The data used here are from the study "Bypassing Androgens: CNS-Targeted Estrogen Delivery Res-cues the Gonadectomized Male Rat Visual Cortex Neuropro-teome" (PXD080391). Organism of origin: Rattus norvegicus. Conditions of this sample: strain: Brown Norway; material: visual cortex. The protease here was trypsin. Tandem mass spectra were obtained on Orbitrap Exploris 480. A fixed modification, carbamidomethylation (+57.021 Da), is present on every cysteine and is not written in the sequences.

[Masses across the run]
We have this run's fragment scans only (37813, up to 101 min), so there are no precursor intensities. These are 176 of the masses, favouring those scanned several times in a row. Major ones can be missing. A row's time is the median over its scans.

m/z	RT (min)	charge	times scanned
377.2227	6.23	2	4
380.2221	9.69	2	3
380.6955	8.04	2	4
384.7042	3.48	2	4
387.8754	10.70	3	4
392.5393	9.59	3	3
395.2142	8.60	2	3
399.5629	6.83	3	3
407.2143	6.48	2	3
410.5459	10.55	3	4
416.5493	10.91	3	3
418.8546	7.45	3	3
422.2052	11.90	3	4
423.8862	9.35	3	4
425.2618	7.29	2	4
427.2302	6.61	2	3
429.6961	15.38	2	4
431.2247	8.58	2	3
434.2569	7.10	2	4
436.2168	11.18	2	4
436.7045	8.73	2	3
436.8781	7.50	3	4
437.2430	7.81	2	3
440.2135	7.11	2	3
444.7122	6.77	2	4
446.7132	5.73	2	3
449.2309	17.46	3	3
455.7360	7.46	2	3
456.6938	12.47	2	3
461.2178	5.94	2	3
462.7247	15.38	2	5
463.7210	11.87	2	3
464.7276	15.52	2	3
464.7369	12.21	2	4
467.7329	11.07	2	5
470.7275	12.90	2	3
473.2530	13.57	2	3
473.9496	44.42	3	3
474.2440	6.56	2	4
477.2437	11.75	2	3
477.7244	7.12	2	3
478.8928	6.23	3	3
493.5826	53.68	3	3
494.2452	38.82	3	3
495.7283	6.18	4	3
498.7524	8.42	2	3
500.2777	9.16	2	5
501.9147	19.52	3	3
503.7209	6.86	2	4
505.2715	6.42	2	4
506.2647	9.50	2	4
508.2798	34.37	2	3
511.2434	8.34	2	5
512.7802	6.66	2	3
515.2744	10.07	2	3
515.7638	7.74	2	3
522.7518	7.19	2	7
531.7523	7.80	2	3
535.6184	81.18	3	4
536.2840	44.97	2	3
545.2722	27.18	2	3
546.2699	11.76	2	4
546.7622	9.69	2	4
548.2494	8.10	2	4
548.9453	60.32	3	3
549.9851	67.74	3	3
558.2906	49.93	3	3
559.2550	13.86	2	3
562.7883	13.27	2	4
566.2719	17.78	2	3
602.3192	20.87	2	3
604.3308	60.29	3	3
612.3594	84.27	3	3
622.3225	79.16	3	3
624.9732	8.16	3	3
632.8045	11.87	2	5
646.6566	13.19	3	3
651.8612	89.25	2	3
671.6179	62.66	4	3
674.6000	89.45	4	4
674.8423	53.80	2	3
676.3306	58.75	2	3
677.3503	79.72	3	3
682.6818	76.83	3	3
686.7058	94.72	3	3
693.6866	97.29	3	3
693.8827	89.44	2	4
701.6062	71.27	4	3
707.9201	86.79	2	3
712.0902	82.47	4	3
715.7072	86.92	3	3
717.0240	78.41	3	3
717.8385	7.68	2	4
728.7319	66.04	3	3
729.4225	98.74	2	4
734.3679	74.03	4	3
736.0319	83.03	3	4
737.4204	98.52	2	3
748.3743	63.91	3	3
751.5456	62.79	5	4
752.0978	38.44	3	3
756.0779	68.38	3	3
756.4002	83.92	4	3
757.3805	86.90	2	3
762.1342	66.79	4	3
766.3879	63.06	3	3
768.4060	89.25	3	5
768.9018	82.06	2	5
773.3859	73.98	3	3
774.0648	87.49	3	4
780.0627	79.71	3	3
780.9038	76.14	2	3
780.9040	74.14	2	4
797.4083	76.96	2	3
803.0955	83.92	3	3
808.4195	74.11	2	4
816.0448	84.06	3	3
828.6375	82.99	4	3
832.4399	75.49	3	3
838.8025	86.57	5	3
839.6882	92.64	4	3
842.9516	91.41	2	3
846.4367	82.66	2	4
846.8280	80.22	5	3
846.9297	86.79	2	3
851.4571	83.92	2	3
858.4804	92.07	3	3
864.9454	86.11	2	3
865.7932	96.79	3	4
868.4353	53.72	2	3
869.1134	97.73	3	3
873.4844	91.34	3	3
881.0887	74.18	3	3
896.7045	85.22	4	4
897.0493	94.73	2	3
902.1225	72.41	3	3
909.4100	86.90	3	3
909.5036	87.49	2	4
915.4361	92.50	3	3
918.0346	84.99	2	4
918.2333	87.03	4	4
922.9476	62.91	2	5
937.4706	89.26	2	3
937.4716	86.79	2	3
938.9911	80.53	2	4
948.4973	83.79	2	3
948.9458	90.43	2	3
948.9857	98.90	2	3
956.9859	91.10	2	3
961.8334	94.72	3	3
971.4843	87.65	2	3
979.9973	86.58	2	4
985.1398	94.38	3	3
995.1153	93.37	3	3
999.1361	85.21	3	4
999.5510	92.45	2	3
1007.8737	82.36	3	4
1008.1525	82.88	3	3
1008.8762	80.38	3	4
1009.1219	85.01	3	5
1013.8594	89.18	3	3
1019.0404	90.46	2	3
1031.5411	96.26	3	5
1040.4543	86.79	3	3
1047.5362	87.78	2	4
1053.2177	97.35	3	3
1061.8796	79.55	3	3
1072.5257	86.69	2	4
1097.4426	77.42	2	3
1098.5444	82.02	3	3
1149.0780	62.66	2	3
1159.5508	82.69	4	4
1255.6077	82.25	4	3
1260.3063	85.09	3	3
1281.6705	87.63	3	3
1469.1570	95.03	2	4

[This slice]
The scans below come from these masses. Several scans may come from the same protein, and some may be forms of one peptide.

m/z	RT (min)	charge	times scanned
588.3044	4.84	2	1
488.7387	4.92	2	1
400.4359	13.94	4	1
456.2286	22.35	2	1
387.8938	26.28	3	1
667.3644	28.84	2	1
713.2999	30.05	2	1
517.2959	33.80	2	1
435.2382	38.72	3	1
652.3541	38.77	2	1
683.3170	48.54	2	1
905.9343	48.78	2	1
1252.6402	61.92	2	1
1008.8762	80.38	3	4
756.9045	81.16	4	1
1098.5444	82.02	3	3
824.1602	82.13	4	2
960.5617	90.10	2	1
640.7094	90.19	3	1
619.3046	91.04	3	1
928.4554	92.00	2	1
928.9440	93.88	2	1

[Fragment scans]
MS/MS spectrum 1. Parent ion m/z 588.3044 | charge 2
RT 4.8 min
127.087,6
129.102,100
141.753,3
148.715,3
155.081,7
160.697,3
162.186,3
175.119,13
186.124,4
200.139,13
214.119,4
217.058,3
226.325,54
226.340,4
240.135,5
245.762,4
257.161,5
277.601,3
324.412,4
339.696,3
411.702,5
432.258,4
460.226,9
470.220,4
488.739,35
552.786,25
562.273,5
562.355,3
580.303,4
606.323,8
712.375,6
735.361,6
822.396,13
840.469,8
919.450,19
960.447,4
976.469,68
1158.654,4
Explained peaks:
127.087  int. GP-CO
155.081  int. GP
175.119  y1
186.124  int. KG
200.139  b2
240.135  b3-NH3
257.161  b3
411.702  y7(2+)
432.258  y3
460.226  y8(2+)
488.739  y9(2+)
552.786  y10(2+)
606.323  y5
735.361  y6
822.396  y7
919.450  y8
976.469  y9
Proposed peptides:
* AKGPSESSKER: secure

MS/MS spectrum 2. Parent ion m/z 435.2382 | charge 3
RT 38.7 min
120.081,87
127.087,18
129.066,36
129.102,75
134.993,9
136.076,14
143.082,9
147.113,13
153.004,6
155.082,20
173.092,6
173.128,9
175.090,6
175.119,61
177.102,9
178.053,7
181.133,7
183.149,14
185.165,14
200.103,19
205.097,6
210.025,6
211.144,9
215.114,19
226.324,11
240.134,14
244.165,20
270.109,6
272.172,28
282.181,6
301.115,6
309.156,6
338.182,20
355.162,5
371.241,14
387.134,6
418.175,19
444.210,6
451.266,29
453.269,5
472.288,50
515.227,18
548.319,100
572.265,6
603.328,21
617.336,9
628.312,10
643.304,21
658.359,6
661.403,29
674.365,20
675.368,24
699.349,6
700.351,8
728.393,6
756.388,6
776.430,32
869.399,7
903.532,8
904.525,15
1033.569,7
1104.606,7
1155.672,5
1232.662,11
Explained peaks:
129.066  b2
136.076  immonium Y
175.119  y1
200.103  b3
338.182  y2
444.210  int. AEKD
451.266  y3
548.319  y4
643.304  b7
661.403  y5
728.393  a8
756.388  b8
776.430  y6
904.525  y7
1033.569  y8
1104.606  y9
1232.662  y11
Proposed peptides:
* AGAAEKDLPLYR: secure
Probable second peptide in the scan: KCEPIAMTVPR, charge 3, m/z 434.56; its peaks: y2 272.172, y3 371.241, b3 418.175, y4 472.288, b4 515.227, y5 603.328, b5 628.312, y6 674.365, b6 699.349

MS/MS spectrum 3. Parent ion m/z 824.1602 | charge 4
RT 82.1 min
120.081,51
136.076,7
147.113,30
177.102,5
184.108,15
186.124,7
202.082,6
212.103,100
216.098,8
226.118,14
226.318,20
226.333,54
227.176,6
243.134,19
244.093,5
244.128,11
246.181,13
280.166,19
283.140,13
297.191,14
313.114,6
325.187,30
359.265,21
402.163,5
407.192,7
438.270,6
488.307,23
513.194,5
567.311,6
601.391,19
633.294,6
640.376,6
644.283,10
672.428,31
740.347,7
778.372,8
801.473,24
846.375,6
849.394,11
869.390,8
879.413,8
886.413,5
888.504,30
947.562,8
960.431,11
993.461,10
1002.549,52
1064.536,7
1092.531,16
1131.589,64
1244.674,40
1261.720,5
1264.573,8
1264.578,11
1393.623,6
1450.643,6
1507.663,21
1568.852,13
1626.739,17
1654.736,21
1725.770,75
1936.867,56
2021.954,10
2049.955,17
Explained peaks:
120.081  immonium F
136.076  immonium Y
147.113  y1
184.108  int. PN-CO
186.124  int. GK
202.082  int. NS
212.103  int. PN
216.098  int. TN
226.118  b2-H2O
227.176  int. IL
243.134  int. LE
244.093  int. EN
244.128  b2
246.181  y2
283.140  int. APN
325.187  int. PNI
359.265  y3
402.163  int. DATN
407.192  b3
438.270  int. PNIL
488.307  y4
567.311  int. PNILE
601.391  y5
672.428  y6
778.372  b7
801.473  y7
879.413  b8
888.504  y8
960.431  b19-NH3(2+)
993.461  b9
1002.549  y9
1064.536  a10
1092.531  b10
1131.589  y10
1244.674  y11
1264.578  b12
1393.623  b13
1450.643  b14
1507.663  b15
1568.852  y14
1626.739  a16
1654.736  b16
1725.770  b17
1936.867  b19
2021.954  a20
2049.955  b20
Proposed peptides:
* DKYGKDATNVGDEGGFAPNILENSEALELVK: secure

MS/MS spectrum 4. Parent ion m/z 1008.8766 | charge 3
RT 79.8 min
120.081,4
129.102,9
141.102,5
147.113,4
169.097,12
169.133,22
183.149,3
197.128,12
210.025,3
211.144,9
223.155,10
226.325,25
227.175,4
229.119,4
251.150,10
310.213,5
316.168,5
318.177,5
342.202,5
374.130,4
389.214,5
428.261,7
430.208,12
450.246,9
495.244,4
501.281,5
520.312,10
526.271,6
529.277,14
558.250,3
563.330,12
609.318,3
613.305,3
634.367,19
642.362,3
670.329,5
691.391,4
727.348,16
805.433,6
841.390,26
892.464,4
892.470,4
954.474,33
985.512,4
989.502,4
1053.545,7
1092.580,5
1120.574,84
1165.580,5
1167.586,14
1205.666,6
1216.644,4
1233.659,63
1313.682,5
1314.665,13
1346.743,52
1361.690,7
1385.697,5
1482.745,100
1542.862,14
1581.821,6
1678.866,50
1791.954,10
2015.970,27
Explained peaks:
120.081  immonium F
129.102  y1-H2O
141.102  int. PA-CO
147.113  y1
169.097  int. PA
169.133  int. PV-CO
183.149  int. LP-CO
197.128  int. PV
211.144  int. LP
223.155  a2
227.175  int. LI
229.119  int. DL
251.150  b2
310.213  int. LPV
316.168  int. PAF
318.177  y3
342.202  int. DLI
374.130  int. GNSD
389.214  y4
430.208  int. PAFN
450.246  b4
495.244  b10-H2O(2+)
526.271  y5
529.277  int. PAFNV
563.330  b5
613.305  y6
634.367  b6
642.362  int. PAFNVI
670.329  y7
691.391  b7
727.348  y8
805.433  b8
841.390  y9
892.464  b9
954.474  y10
1053.545  y11
1092.580  a11
1120.574  b11
1167.586  y12
1205.666  a12
1233.659  b12
1314.665  y13
1346.743  b13
1385.697  y14
1482.745  y15
1542.862  b15
1581.821  y16
1678.866  y17
1791.954  y18
Proposed peptides:
* HIAQLAGNSDLILPVPAFNVINGGSHAGNK: secure

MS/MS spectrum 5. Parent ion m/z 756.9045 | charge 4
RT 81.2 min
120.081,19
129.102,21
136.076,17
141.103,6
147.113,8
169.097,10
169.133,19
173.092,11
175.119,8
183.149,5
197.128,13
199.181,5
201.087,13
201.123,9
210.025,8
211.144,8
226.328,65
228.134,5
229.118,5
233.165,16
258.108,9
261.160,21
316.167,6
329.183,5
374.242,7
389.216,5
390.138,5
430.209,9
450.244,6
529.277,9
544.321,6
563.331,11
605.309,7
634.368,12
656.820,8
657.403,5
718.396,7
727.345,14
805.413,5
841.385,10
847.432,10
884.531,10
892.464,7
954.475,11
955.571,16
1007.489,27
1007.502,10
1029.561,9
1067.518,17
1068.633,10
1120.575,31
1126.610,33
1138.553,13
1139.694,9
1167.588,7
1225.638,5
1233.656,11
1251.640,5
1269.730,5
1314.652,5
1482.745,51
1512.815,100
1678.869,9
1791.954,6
The same neutral mass as scan 4, in a different charge state. Recurring here: that scan's y8, y9, y10, y12, y13, y15, y17 and y18.
Explained peaks:
120.081  immonium F
129.102  y1-H2O
147.113  y1
316.167  int. PAF
389.216  y4
430.209  int. PAFN
450.244  b4
529.277  int. PAFNV
563.331  b5
634.368  b6
727.345  y8
841.385  y9
892.464  b9
954.475  y10
1007.489  b10
1120.575  b11
1167.588  y12
1233.656  b12
1314.652  y13
1482.745  y15
1512.815  precursor(2+)
1678.869  y17
1791.954  y18
Proposed peptides:
* HIAQLAGNSDLILPVPAFNVINGGSHAGNK: secure
Probable second peptide in the scan: LFLAGYELTPTMR, charge 2, m/z 756.40; its peaks: y1 175.119, b2 261.160, b3 374.242, y5 605.309, y6 718.396, y7 847.432, y9 1067.518, y10 1138.553, y11 1251.640

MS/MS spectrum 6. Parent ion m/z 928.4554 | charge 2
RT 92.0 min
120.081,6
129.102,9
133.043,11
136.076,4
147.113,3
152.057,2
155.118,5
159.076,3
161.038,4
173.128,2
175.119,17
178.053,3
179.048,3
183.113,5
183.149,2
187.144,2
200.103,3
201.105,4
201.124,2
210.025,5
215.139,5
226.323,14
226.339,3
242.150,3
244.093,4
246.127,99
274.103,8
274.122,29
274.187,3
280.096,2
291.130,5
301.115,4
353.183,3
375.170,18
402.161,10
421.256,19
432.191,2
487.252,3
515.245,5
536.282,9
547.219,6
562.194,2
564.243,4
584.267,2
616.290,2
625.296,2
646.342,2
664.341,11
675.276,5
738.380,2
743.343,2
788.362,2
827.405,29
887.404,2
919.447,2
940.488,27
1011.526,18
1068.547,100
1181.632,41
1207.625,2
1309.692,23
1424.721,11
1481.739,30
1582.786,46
Explained peaks:
120.081  immonium F
133.043  a1
136.076  immonium Y
159.076  int. TG
175.119  y1
187.144  int. IT-CO
215.139  int. IT
242.150  int. QL
244.093  int. DQ
246.127  a2
274.103  int. TGD
274.122  b2
274.187  y2
301.115  int. GDQ
375.170  b3
402.161  int. TGDQ
421.256  y3
432.191  b4
536.282  y4
547.219  b5
664.341  y5
675.276  b6
788.362  b7
827.405  y6
919.447  precursor-H2O(2+)
940.488  y7
1011.526  y8
1068.547  y9
1181.632  y10
1309.692  y11
1424.721  y12
1481.739  y13
1582.786  y14
Proposed peptides:
* CITGDQLGALYQDFVR: secure

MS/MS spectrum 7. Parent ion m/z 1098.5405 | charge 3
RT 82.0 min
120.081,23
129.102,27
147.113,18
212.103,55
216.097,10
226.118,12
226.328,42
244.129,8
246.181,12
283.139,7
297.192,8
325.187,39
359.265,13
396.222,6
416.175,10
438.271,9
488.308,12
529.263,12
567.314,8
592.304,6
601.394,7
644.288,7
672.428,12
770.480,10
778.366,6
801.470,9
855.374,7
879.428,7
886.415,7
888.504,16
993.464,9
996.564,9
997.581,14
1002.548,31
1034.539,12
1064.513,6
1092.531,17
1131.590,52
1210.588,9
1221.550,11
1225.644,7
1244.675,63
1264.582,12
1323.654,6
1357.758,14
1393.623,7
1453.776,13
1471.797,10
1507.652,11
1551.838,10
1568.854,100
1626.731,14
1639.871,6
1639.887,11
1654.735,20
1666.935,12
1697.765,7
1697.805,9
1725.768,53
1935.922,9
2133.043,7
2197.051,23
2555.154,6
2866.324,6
The same neutral mass as scan 3, in a different charge state and at about the same time. The peaks in common include scan 3's y5, y6, y7, y8, y9, y10, y11 and y14.
Explained peaks:
120.081  immonium F
129.102  y1-H2O
147.113  y1
212.103  int. PN
216.097  int. TN
226.118  b2-H2O
244.129  b2
246.181  y2
283.139  int. APN
325.187  int. PNI
359.265  y3
396.222  int. APNI
438.271  int. PNIL
488.308  y4
567.314  int. PNILE
592.304  b5
601.394  y5
672.428  y6
778.366  b7
801.470  y7
879.428  b8
888.504  y8
993.464  b9
1002.548  y9
1092.531  b10
1131.590  y10
1244.675  y11
1264.582  b12
1357.758  y12
1393.623  b13
1471.797  y13
1551.838  y14-NH3
1568.854  y14
1626.731  a16
1639.887  y15
1654.735  b16
1725.768  b17
Proposed peptides:
* DKYGKDATNVGDEGGFAPNILENSEALELVK: secure

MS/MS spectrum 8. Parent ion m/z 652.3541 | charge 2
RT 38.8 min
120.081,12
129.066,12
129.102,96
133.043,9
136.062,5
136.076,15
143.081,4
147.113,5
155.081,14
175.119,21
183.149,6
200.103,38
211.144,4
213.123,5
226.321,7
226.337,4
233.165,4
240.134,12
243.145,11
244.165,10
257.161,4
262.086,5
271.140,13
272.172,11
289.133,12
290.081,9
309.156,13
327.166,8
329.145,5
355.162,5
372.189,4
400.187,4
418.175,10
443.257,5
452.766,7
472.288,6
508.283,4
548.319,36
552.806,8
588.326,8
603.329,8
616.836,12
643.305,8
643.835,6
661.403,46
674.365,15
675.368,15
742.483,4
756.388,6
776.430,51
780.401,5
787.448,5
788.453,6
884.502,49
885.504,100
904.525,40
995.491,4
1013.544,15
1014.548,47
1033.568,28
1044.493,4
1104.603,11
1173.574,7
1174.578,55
Same neutral mass as scan 2, in a different charge state and at about the same time. Recurring here: that scan's b8, y1, y4, y5, y6, y7, y8 and y9.
Explained peaks:
129.066  b2
136.076  immonium Y
175.119  y1
200.103  b3
243.145  a4
271.140  b4
329.145  int. GAAE
372.189  a5
400.187  b5
452.766  y7(2+)
508.283  y8-H2O(2+)
548.319  y4
552.806  y9(2+)
588.326  y10(2+)
616.836  y11(2+)
643.305  b7
643.835  precursor-NH3(2+)
661.403  y5
756.388  b8
776.430  y6
904.525  y7
1033.568  y8
1104.603  y9
Proposed peptides:
* AGAAEKDLPLYR: secure
Probable second peptide in the scan: KCEPIAMTVPR, charge 2, m/z 651.34; its peaks: y2 272.172, b2 289.133, b3 418.175, y4 472.288, y5 603.329, y6 674.365, y7 787.448, y8 884.502, y9 1013.544, y10 1173.574

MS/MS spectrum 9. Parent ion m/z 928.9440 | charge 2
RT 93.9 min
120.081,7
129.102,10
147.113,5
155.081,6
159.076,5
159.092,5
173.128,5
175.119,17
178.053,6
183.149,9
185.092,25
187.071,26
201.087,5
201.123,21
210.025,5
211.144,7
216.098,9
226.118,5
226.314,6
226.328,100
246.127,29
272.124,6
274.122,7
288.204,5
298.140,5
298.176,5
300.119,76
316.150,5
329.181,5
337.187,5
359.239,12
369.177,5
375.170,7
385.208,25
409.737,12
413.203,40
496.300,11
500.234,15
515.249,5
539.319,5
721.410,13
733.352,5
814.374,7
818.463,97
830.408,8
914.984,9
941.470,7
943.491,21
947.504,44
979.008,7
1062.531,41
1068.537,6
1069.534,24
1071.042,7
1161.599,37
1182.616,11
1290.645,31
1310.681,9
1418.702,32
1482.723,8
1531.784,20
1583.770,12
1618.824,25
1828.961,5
Against scan 6, the neutral mass is about 0.98 Da heavier. Recurring here: that scan's b2, b3 and y1. Moved by the same mass: scan 6's y7 to 941.470, y9 to 1069.534, y10 to 1182.616, y11 to 1310.681, y13 to 1482.723.
Explained peaks:
120.081  immonium F
175.119  y1
246.127  a2
274.122  b2
375.170  b3
733.352  y13-NH3(2+)
941.470  y7
1069.534  y9
1182.616  y10
1310.681  y11
1482.723  y13
1583.770  y14
Proposed peptides:
* CITGDQLGALYQ[Deamidated]DFVR: favoured

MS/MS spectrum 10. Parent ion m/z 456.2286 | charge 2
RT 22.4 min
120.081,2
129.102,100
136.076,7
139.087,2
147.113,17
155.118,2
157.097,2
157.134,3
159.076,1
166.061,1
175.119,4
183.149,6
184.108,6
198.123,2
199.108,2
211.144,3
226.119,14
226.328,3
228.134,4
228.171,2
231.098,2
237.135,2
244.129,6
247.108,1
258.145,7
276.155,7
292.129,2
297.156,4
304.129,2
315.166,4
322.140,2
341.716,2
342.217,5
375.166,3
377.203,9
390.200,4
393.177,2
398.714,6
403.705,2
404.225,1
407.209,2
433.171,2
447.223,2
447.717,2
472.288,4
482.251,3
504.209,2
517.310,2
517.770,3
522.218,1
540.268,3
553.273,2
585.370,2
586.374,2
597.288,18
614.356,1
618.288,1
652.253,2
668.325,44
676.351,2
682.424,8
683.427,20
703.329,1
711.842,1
Explained peaks:
129.102  y1-H2O
136.076  immonium Y
147.113  y1
226.119  b2-H2O
244.129  b2
258.145  y2-H2O
276.155  y2
292.129  int. AGY
297.156  b3-H2O
304.129  int. GYT-H2O
315.166  b3
322.140  int. GYT
377.203  y3
390.200  y7-NH3(2+)
393.177  int. AGYT
398.714  y7(2+)
447.223  precursor-H2O(2+)
447.717  precursor-NH3(2+)
540.268  y4
597.288  y5
618.288  b6-H2O
668.325  y6
Proposed peptides:
* DKAGYTEK: secure

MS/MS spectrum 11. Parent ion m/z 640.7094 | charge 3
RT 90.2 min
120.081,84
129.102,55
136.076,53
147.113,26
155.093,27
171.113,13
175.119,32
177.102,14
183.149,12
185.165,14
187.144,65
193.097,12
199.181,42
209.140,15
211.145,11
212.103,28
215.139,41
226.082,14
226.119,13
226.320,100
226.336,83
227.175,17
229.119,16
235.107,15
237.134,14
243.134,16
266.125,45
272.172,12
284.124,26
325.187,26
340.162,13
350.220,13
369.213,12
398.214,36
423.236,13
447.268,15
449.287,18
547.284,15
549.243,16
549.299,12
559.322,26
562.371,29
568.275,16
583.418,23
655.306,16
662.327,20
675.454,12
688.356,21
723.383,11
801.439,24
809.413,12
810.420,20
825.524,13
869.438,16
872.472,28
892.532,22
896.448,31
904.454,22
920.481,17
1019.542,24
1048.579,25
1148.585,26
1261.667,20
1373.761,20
Explained peaks:
129.102  y1-H2O
147.113  y1
187.144  y3(2+)
215.139  b2
583.418  y5
825.524  y7
869.438  b8
Proposed peptides:
* TISPQNIDILQNPLLIK: probable
Probable second peptide in the scan: HQPADLLEFALQHFTR, charge 3, m/z 641.67; its peaks: y1 175.119, b2 266.125, y3 423.236, b5 549.243, b6 662.327, y5 688.356, y6 801.439, y7 872.472, b8 904.454, y8 1019.542, y9 1148.585, y10 1261.667

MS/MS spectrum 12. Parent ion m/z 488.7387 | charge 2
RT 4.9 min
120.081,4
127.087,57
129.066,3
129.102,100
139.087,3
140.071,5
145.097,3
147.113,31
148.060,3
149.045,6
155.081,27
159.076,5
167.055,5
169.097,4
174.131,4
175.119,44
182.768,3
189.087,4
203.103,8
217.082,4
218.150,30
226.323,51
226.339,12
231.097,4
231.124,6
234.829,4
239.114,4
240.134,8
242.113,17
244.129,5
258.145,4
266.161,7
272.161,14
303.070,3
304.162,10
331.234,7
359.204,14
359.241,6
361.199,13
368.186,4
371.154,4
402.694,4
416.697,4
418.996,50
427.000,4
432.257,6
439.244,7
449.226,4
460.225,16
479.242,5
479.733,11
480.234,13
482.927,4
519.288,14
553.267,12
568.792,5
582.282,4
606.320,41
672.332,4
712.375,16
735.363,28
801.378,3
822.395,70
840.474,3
Compared with scan 1, the neutral mass is about 199.13 Da lighter. Recurring here: scan 1's y1, y3, y5, y6, y7 and y8(2+).
Explained peaks:
127.087  a2
155.081  b2
175.119  y1
189.087  int. SE-CO
217.082  int. SE
240.134  int. KE-H2O
242.113  b3
258.145  int. KE
304.162  y2
368.186  y6(2+)
371.154  b4
402.694  y7-H2O(2+)
432.257  y3
460.225  y8(2+)
479.733  precursor-H2O(2+)
480.234  precursor-H2O(2+) 13C
519.288  y4
606.320  y5
735.363  y6
822.395  y7
Proposed peptides:
* GPSESSKER: secure

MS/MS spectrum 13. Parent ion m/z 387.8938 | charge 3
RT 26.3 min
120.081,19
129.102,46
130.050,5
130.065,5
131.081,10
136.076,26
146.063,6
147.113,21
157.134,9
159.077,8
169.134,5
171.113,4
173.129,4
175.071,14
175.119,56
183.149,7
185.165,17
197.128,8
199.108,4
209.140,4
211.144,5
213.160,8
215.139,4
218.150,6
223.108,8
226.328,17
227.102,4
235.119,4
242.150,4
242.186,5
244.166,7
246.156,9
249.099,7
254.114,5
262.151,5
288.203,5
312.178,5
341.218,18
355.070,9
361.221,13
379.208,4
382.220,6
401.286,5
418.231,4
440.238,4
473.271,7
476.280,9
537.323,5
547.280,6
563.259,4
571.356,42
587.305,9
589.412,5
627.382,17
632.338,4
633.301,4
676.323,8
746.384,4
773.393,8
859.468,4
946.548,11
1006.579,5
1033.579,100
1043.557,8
Explained peaks:
136.076  immonium Y
175.119  y1
199.108  b2-NH3
288.203  y2
382.220  precursor-NH3(3+)
401.286  y3
627.382  y5
946.548  y7
1033.579  y8
Proposed peptides:
* KSYRPELIR: probable

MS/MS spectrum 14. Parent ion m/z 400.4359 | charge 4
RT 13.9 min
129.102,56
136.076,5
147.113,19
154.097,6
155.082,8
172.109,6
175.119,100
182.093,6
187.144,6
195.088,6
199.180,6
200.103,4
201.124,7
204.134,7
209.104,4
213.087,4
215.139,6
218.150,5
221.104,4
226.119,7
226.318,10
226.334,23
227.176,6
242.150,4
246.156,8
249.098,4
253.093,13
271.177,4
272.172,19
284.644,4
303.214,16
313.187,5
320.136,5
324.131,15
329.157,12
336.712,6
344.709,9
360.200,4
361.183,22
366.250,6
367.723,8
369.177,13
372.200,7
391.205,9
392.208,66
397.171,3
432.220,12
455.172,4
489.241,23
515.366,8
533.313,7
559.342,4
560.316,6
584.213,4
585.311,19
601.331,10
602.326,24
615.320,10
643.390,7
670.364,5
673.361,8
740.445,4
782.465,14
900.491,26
Explained peaks:
175.119  y1
246.156  y2
253.093  b2
324.131  b3
344.709  y6(2+)
432.220  y4
455.172  b4
560.316  y5
584.213  b5
900.491  y8
Proposed peptides:
* DHAMEDPDKKGEAR: secure

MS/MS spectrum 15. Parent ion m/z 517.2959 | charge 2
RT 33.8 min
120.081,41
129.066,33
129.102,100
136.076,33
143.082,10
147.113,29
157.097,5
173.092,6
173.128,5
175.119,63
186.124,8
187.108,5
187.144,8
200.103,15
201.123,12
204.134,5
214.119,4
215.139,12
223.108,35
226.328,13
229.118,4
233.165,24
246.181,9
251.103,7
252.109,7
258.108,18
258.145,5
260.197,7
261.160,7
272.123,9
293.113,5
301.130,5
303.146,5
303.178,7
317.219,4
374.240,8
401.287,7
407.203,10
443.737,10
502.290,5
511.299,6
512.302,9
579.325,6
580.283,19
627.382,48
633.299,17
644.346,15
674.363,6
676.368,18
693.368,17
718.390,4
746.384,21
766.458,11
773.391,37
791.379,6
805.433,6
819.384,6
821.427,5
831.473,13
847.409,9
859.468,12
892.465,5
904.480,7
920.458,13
Compared with scan 13, this peptide measures about 128.08 Da lighter. Shared peaks include that scan's y1, y3 and y5.
Explained peaks:
136.076  immonium Y
175.119  y1
223.108  a2
251.103  b2
401.287  y3
407.203  b3
627.382  y5
633.299  b5
718.390  a6
746.384  b6
766.458  y6-NH3
831.473  a7
859.468  b7
Proposed peptides:
* SYRPELIR: probable

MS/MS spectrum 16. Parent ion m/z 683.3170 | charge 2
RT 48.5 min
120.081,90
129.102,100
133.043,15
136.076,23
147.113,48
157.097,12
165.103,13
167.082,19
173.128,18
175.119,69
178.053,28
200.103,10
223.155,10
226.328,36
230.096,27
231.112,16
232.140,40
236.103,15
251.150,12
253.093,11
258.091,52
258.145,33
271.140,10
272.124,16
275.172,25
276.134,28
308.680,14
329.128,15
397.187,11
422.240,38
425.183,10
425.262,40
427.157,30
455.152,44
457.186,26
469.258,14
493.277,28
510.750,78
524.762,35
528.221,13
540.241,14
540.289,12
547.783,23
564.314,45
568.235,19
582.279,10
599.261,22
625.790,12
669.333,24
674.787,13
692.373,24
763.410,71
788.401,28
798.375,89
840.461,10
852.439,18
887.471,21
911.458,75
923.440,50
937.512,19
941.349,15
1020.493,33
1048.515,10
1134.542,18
Explained peaks: none
Proposed peptides: not identified

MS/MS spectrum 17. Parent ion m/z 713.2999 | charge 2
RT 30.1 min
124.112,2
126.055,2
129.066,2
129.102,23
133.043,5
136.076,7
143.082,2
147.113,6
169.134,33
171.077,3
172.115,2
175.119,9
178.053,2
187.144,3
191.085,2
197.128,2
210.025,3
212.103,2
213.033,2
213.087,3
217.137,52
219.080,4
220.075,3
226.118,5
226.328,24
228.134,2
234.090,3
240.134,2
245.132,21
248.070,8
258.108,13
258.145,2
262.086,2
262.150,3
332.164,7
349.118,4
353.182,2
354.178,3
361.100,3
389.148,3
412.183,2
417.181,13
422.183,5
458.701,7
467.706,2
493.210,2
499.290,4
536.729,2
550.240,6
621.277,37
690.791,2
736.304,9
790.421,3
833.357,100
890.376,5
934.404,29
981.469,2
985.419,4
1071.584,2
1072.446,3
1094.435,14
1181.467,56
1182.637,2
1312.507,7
Explained peaks:
133.043  immonium C(cam)
175.119  y1
191.085  int. MS-CO
213.087  int. PD
217.137  a2
219.080  int. MS
220.075  int. SC-CO
234.090  int. CT-CO
245.132  b2
248.070  int. SC
262.086  int. CT
262.150  y2
332.164  b3
349.118  int. SCT
412.183  int. PDAQ
417.181  y7(2+)
422.183  y3
458.701  y8-H2O(2+)
467.706  y8(2+)
550.240  y4
621.277  y5
736.304  y6
833.357  y7
934.404  y8
1094.435  y9
1181.467  y10
1312.507  y11
Proposed peptides:
* IMSCTPDAQCSR: secure

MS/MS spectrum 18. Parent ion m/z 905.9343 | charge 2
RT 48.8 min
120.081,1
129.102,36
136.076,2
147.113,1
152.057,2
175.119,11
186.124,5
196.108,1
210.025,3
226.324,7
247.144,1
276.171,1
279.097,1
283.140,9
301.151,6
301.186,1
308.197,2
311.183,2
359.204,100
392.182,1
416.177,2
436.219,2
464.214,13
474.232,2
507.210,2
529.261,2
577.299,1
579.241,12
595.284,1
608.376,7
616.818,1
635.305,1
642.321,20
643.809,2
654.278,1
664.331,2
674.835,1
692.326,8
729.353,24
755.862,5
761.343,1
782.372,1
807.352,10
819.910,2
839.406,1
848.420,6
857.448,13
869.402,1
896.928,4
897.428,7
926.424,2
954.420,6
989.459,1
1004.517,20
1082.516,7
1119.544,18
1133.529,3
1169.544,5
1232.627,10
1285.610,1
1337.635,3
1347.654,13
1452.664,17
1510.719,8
Explained peaks:
120.081  immonium F
136.076  immonium Y
175.119  y1
186.124  int. GK
276.171  int. FK
279.097  int. YD
283.140  b3-H2O
301.151  b3
359.204  y3
392.182  int. YDL
436.219  a4
464.214  b4
474.232  y4
507.210  int. YDLD
579.241  b5
616.818  y11(2+)
642.321  y6
664.331  a6
692.326  b6
729.353  y7
755.862  y13(2+)
807.352  b7
819.910  y14(2+)
848.420  y15(2+)
857.448  y8
896.928  precursor-H2O(2+)
897.428  precursor-NH3(2+)
926.424  a8
954.420  b8
1004.517  y9
1082.516  b9
1119.544  y10
1169.544  b10
1232.627  y11
1337.635  b12
1347.654  y12
1452.664  b13
1510.719  y13
Proposed peptides:
* DGKYDLDFKSPADPSR: secure

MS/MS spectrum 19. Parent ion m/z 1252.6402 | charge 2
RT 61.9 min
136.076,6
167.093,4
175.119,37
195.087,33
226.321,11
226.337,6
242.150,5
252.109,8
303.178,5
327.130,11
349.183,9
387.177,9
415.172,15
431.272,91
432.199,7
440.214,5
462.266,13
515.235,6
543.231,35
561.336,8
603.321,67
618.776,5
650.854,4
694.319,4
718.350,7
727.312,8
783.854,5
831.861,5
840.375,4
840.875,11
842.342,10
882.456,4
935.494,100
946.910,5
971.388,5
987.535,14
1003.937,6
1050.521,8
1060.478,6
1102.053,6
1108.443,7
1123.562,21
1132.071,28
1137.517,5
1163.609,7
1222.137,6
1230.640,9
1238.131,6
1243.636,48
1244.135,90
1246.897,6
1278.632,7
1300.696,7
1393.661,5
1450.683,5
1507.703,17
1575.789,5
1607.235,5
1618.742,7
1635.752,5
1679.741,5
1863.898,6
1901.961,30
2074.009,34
Explained peaks:
136.076  immonium Y
175.119  y1
242.150  b3
303.178  y2
431.272  y3
603.321  y5
718.350  y6
987.535  y8
1123.562  y21-NH3(2+)
1132.071  y21(2+)
1243.636  precursor-H2O(2+)
1244.135  precursor-NH3(2+)
1300.696  y11
1575.789  y13-NH3
1901.961  b19
2074.009  b21
Proposed peptides:
* AAVPSGASTGIYEALELRDGDKQR: probable
Probable second peptide in the scan: HGGYQPSDEHKTDLNPDNLQGGDDLDPNYVLSSR, charge 3, m/z 1251.90; its peaks: b2 195.087, b3 252.109, y3 349.183, b4 415.172, y4 462.266, b5 543.231, y5 561.336, b7 727.312, b8 842.342, y8 935.494, b9 971.388, y9 1050.521, b10 1108.443, y10 1163.609, y11 1278.632, y12 1393.661, y13 1450.683, y14 1507.703, y15 1635.752, b15 1679.741

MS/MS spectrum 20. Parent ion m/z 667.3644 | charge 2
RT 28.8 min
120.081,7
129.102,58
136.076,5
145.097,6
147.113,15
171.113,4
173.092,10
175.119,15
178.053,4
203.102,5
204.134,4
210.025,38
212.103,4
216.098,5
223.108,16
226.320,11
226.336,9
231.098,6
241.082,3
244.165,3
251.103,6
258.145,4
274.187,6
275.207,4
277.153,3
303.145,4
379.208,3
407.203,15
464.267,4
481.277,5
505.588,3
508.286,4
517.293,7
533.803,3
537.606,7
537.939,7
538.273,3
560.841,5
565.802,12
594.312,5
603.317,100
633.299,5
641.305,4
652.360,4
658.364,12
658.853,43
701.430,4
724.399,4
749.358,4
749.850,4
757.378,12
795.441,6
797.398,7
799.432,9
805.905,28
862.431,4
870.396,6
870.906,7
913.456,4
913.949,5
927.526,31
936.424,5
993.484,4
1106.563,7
Against scan 15, the neutral mass is about 300.14 Da heavier. Recurring here: scan 15's b2, b3 and b5. Moved by the same mass: that scan's y3 to 701.430 (y6 here), y5 to 927.526 (y8 here).
Explained peaks:
129.102  y1-H2O
136.076  immonium Y
147.113  y1
204.134  y2
223.108  a2
251.103  b2
379.208  a3
407.203  b3
464.267  y8(2+)
508.286  b8(2+)
533.803  y9-NH3(2+)
565.802  b9(2+)
594.312  b10(2+)
633.299  b5
658.364  precursor-H2O(2+)
658.853  precursor-NH3(2+)
701.430  y6
724.399  int. PELIRD
927.526  y8
Proposed peptides:
* SYRPELIRDGK: secure

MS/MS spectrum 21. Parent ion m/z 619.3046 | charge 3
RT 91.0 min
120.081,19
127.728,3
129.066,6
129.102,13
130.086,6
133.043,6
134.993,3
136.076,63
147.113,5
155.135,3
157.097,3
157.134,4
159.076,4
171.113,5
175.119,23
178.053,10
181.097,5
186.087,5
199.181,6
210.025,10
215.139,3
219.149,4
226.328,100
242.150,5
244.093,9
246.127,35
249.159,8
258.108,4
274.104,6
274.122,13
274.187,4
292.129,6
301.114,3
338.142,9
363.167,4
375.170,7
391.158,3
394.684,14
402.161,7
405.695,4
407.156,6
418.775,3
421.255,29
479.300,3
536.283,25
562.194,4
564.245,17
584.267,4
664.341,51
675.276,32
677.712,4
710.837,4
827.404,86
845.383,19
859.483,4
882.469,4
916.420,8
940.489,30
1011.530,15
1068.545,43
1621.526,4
Same neutral mass as scan 6, in a different charge state. Shared peaks include scan 6's y2, y3, y4, y5, y6, y7, y8 and y9.
Explained peaks:
120.081  immonium F
129.066  int. GA
133.043  a1
136.076  immonium Y
159.076  int. TG
171.113  int. LG
175.119  y1
215.139  int. IT
242.150  int. QL
244.093  int. DQ
246.127  a2
274.104  int. TGD
274.122  b2
274.187  y2
292.129  int. YQ
301.114  int. GDQ
375.170  b3
391.158  int. QDF
402.161  int. TGDQ
405.695  y6-NH3(2+)
407.156  int. YQD
421.255  y3
536.283  y4
664.341  y5
675.276  b6
827.404  y6
845.383  b8
916.420  b9
940.489  y7
1011.530  y8
1068.545  y9
Proposed peptides:
* CITGDQLGALYQDFVR: secure

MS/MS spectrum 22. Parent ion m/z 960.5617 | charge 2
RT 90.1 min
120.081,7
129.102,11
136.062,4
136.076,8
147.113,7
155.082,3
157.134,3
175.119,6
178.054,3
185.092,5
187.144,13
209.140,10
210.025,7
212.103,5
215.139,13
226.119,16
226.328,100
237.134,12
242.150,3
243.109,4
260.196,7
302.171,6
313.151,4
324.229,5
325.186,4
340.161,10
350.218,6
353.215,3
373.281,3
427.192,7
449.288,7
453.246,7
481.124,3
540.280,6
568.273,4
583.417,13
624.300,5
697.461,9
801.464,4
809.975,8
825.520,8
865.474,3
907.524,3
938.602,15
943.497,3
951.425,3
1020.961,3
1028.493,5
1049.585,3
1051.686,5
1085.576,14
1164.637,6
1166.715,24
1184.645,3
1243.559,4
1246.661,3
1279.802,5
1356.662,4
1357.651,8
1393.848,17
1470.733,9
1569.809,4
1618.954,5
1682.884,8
The same neutral mass as scan 11, at another charge and at about the same time. Shared peaks include that scan's b2, y1, y5 and y7.
Explained peaks:
129.102  y1-H2O
147.113  y1
187.144  a2
215.139  b2
260.196  y2
302.171  b3
313.151  int. SPQ
324.229  int. PLL
325.186  int. NPL
340.161  int. PQN
373.281  y3
427.192  int. SPQN
453.246  int. PQNI
568.273  int. PQNID
583.417  y5
624.300  b6-NH3
697.461  y6
801.464  y14-NH3(2+)
809.975  y14(2+)
825.520  y7
938.602  y8
1051.686  y9
1166.715  y10
1279.802  y11
1393.848  y12
1618.954  y14
Proposed peptides:
* TISPQNIDILQNPLLIK: secure

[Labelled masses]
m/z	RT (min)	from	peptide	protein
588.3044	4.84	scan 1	AKGPSESSKER	Dtd1
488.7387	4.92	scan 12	GPSESSKER	Dtd1
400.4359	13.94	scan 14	DHAMEDPDKKGEAR	Ube2o
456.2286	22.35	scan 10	DKAGYTEK	Eno2
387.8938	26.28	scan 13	KSYRPELIR	Dtd1
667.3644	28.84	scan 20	SYRPELIRDGK	Dtd1
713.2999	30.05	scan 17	IMSCTPDAQCSR	Ube2o
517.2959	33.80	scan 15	SYRPELIR	Dtd1
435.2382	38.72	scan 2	AGAAEKDLPLYR	Eno2
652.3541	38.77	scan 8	AGAAEKDLPLYR	Eno2
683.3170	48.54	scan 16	unknown	-
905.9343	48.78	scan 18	DGKYDLDFKSPADPSR	Eno2
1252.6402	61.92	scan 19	AAVPSGASTGIYEALELRDGDKQR	Eno2
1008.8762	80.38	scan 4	HIAQLAGNSDLILPVPAFNVINGGSHAGNK	Eno2
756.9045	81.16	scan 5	HIAQLAGNSDLILPVPAFNVINGGSHAGNK	Eno2
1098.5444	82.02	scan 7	DKYGKDATNVGDEGGFAPNILENSEALELVK	Eno2
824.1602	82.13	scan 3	DKYGKDATNVGDEGGFAPNILENSEALELVK	Eno2
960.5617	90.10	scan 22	TISPQNIDILQNPLLIK	Naga
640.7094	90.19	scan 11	TISPQNIDILQNPLLIK	Naga
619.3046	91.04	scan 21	CITGDQLGALYQDFVR	Eno2
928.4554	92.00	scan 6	CITGDQLGALYQDFVR	Eno2
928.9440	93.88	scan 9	CITGDQLGALYQ[Deamidated]DFVR (uncertain)	Eno2, if the peptide is right

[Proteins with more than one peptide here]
- Scans 1, 12, 13, 15 and 20: 5 peptides of D-aminoacyl-tRNA deacylase (Dtd1, B0K014). These scans cover residues 115-126 and 175-185 of its 209 residues.
- Scans 2, 3, 4, 5, 6, 7, 8, 10, 18, 19 and 21: 7 peptides of Gamma-enolase (Eno2, P07323). These scans cover residues 33-56, 121-162, 198-228, 232-239 and 254-285 of its 434 residues. Scan 9 may belong here too.
- Scans 14 and 17: 2 peptides of (E3-independent) E2 ubiquitin-conjugating enzyme (Ube2o, A0A8I6A0W6). These scans cover residues 395-420 of its 1291 residues.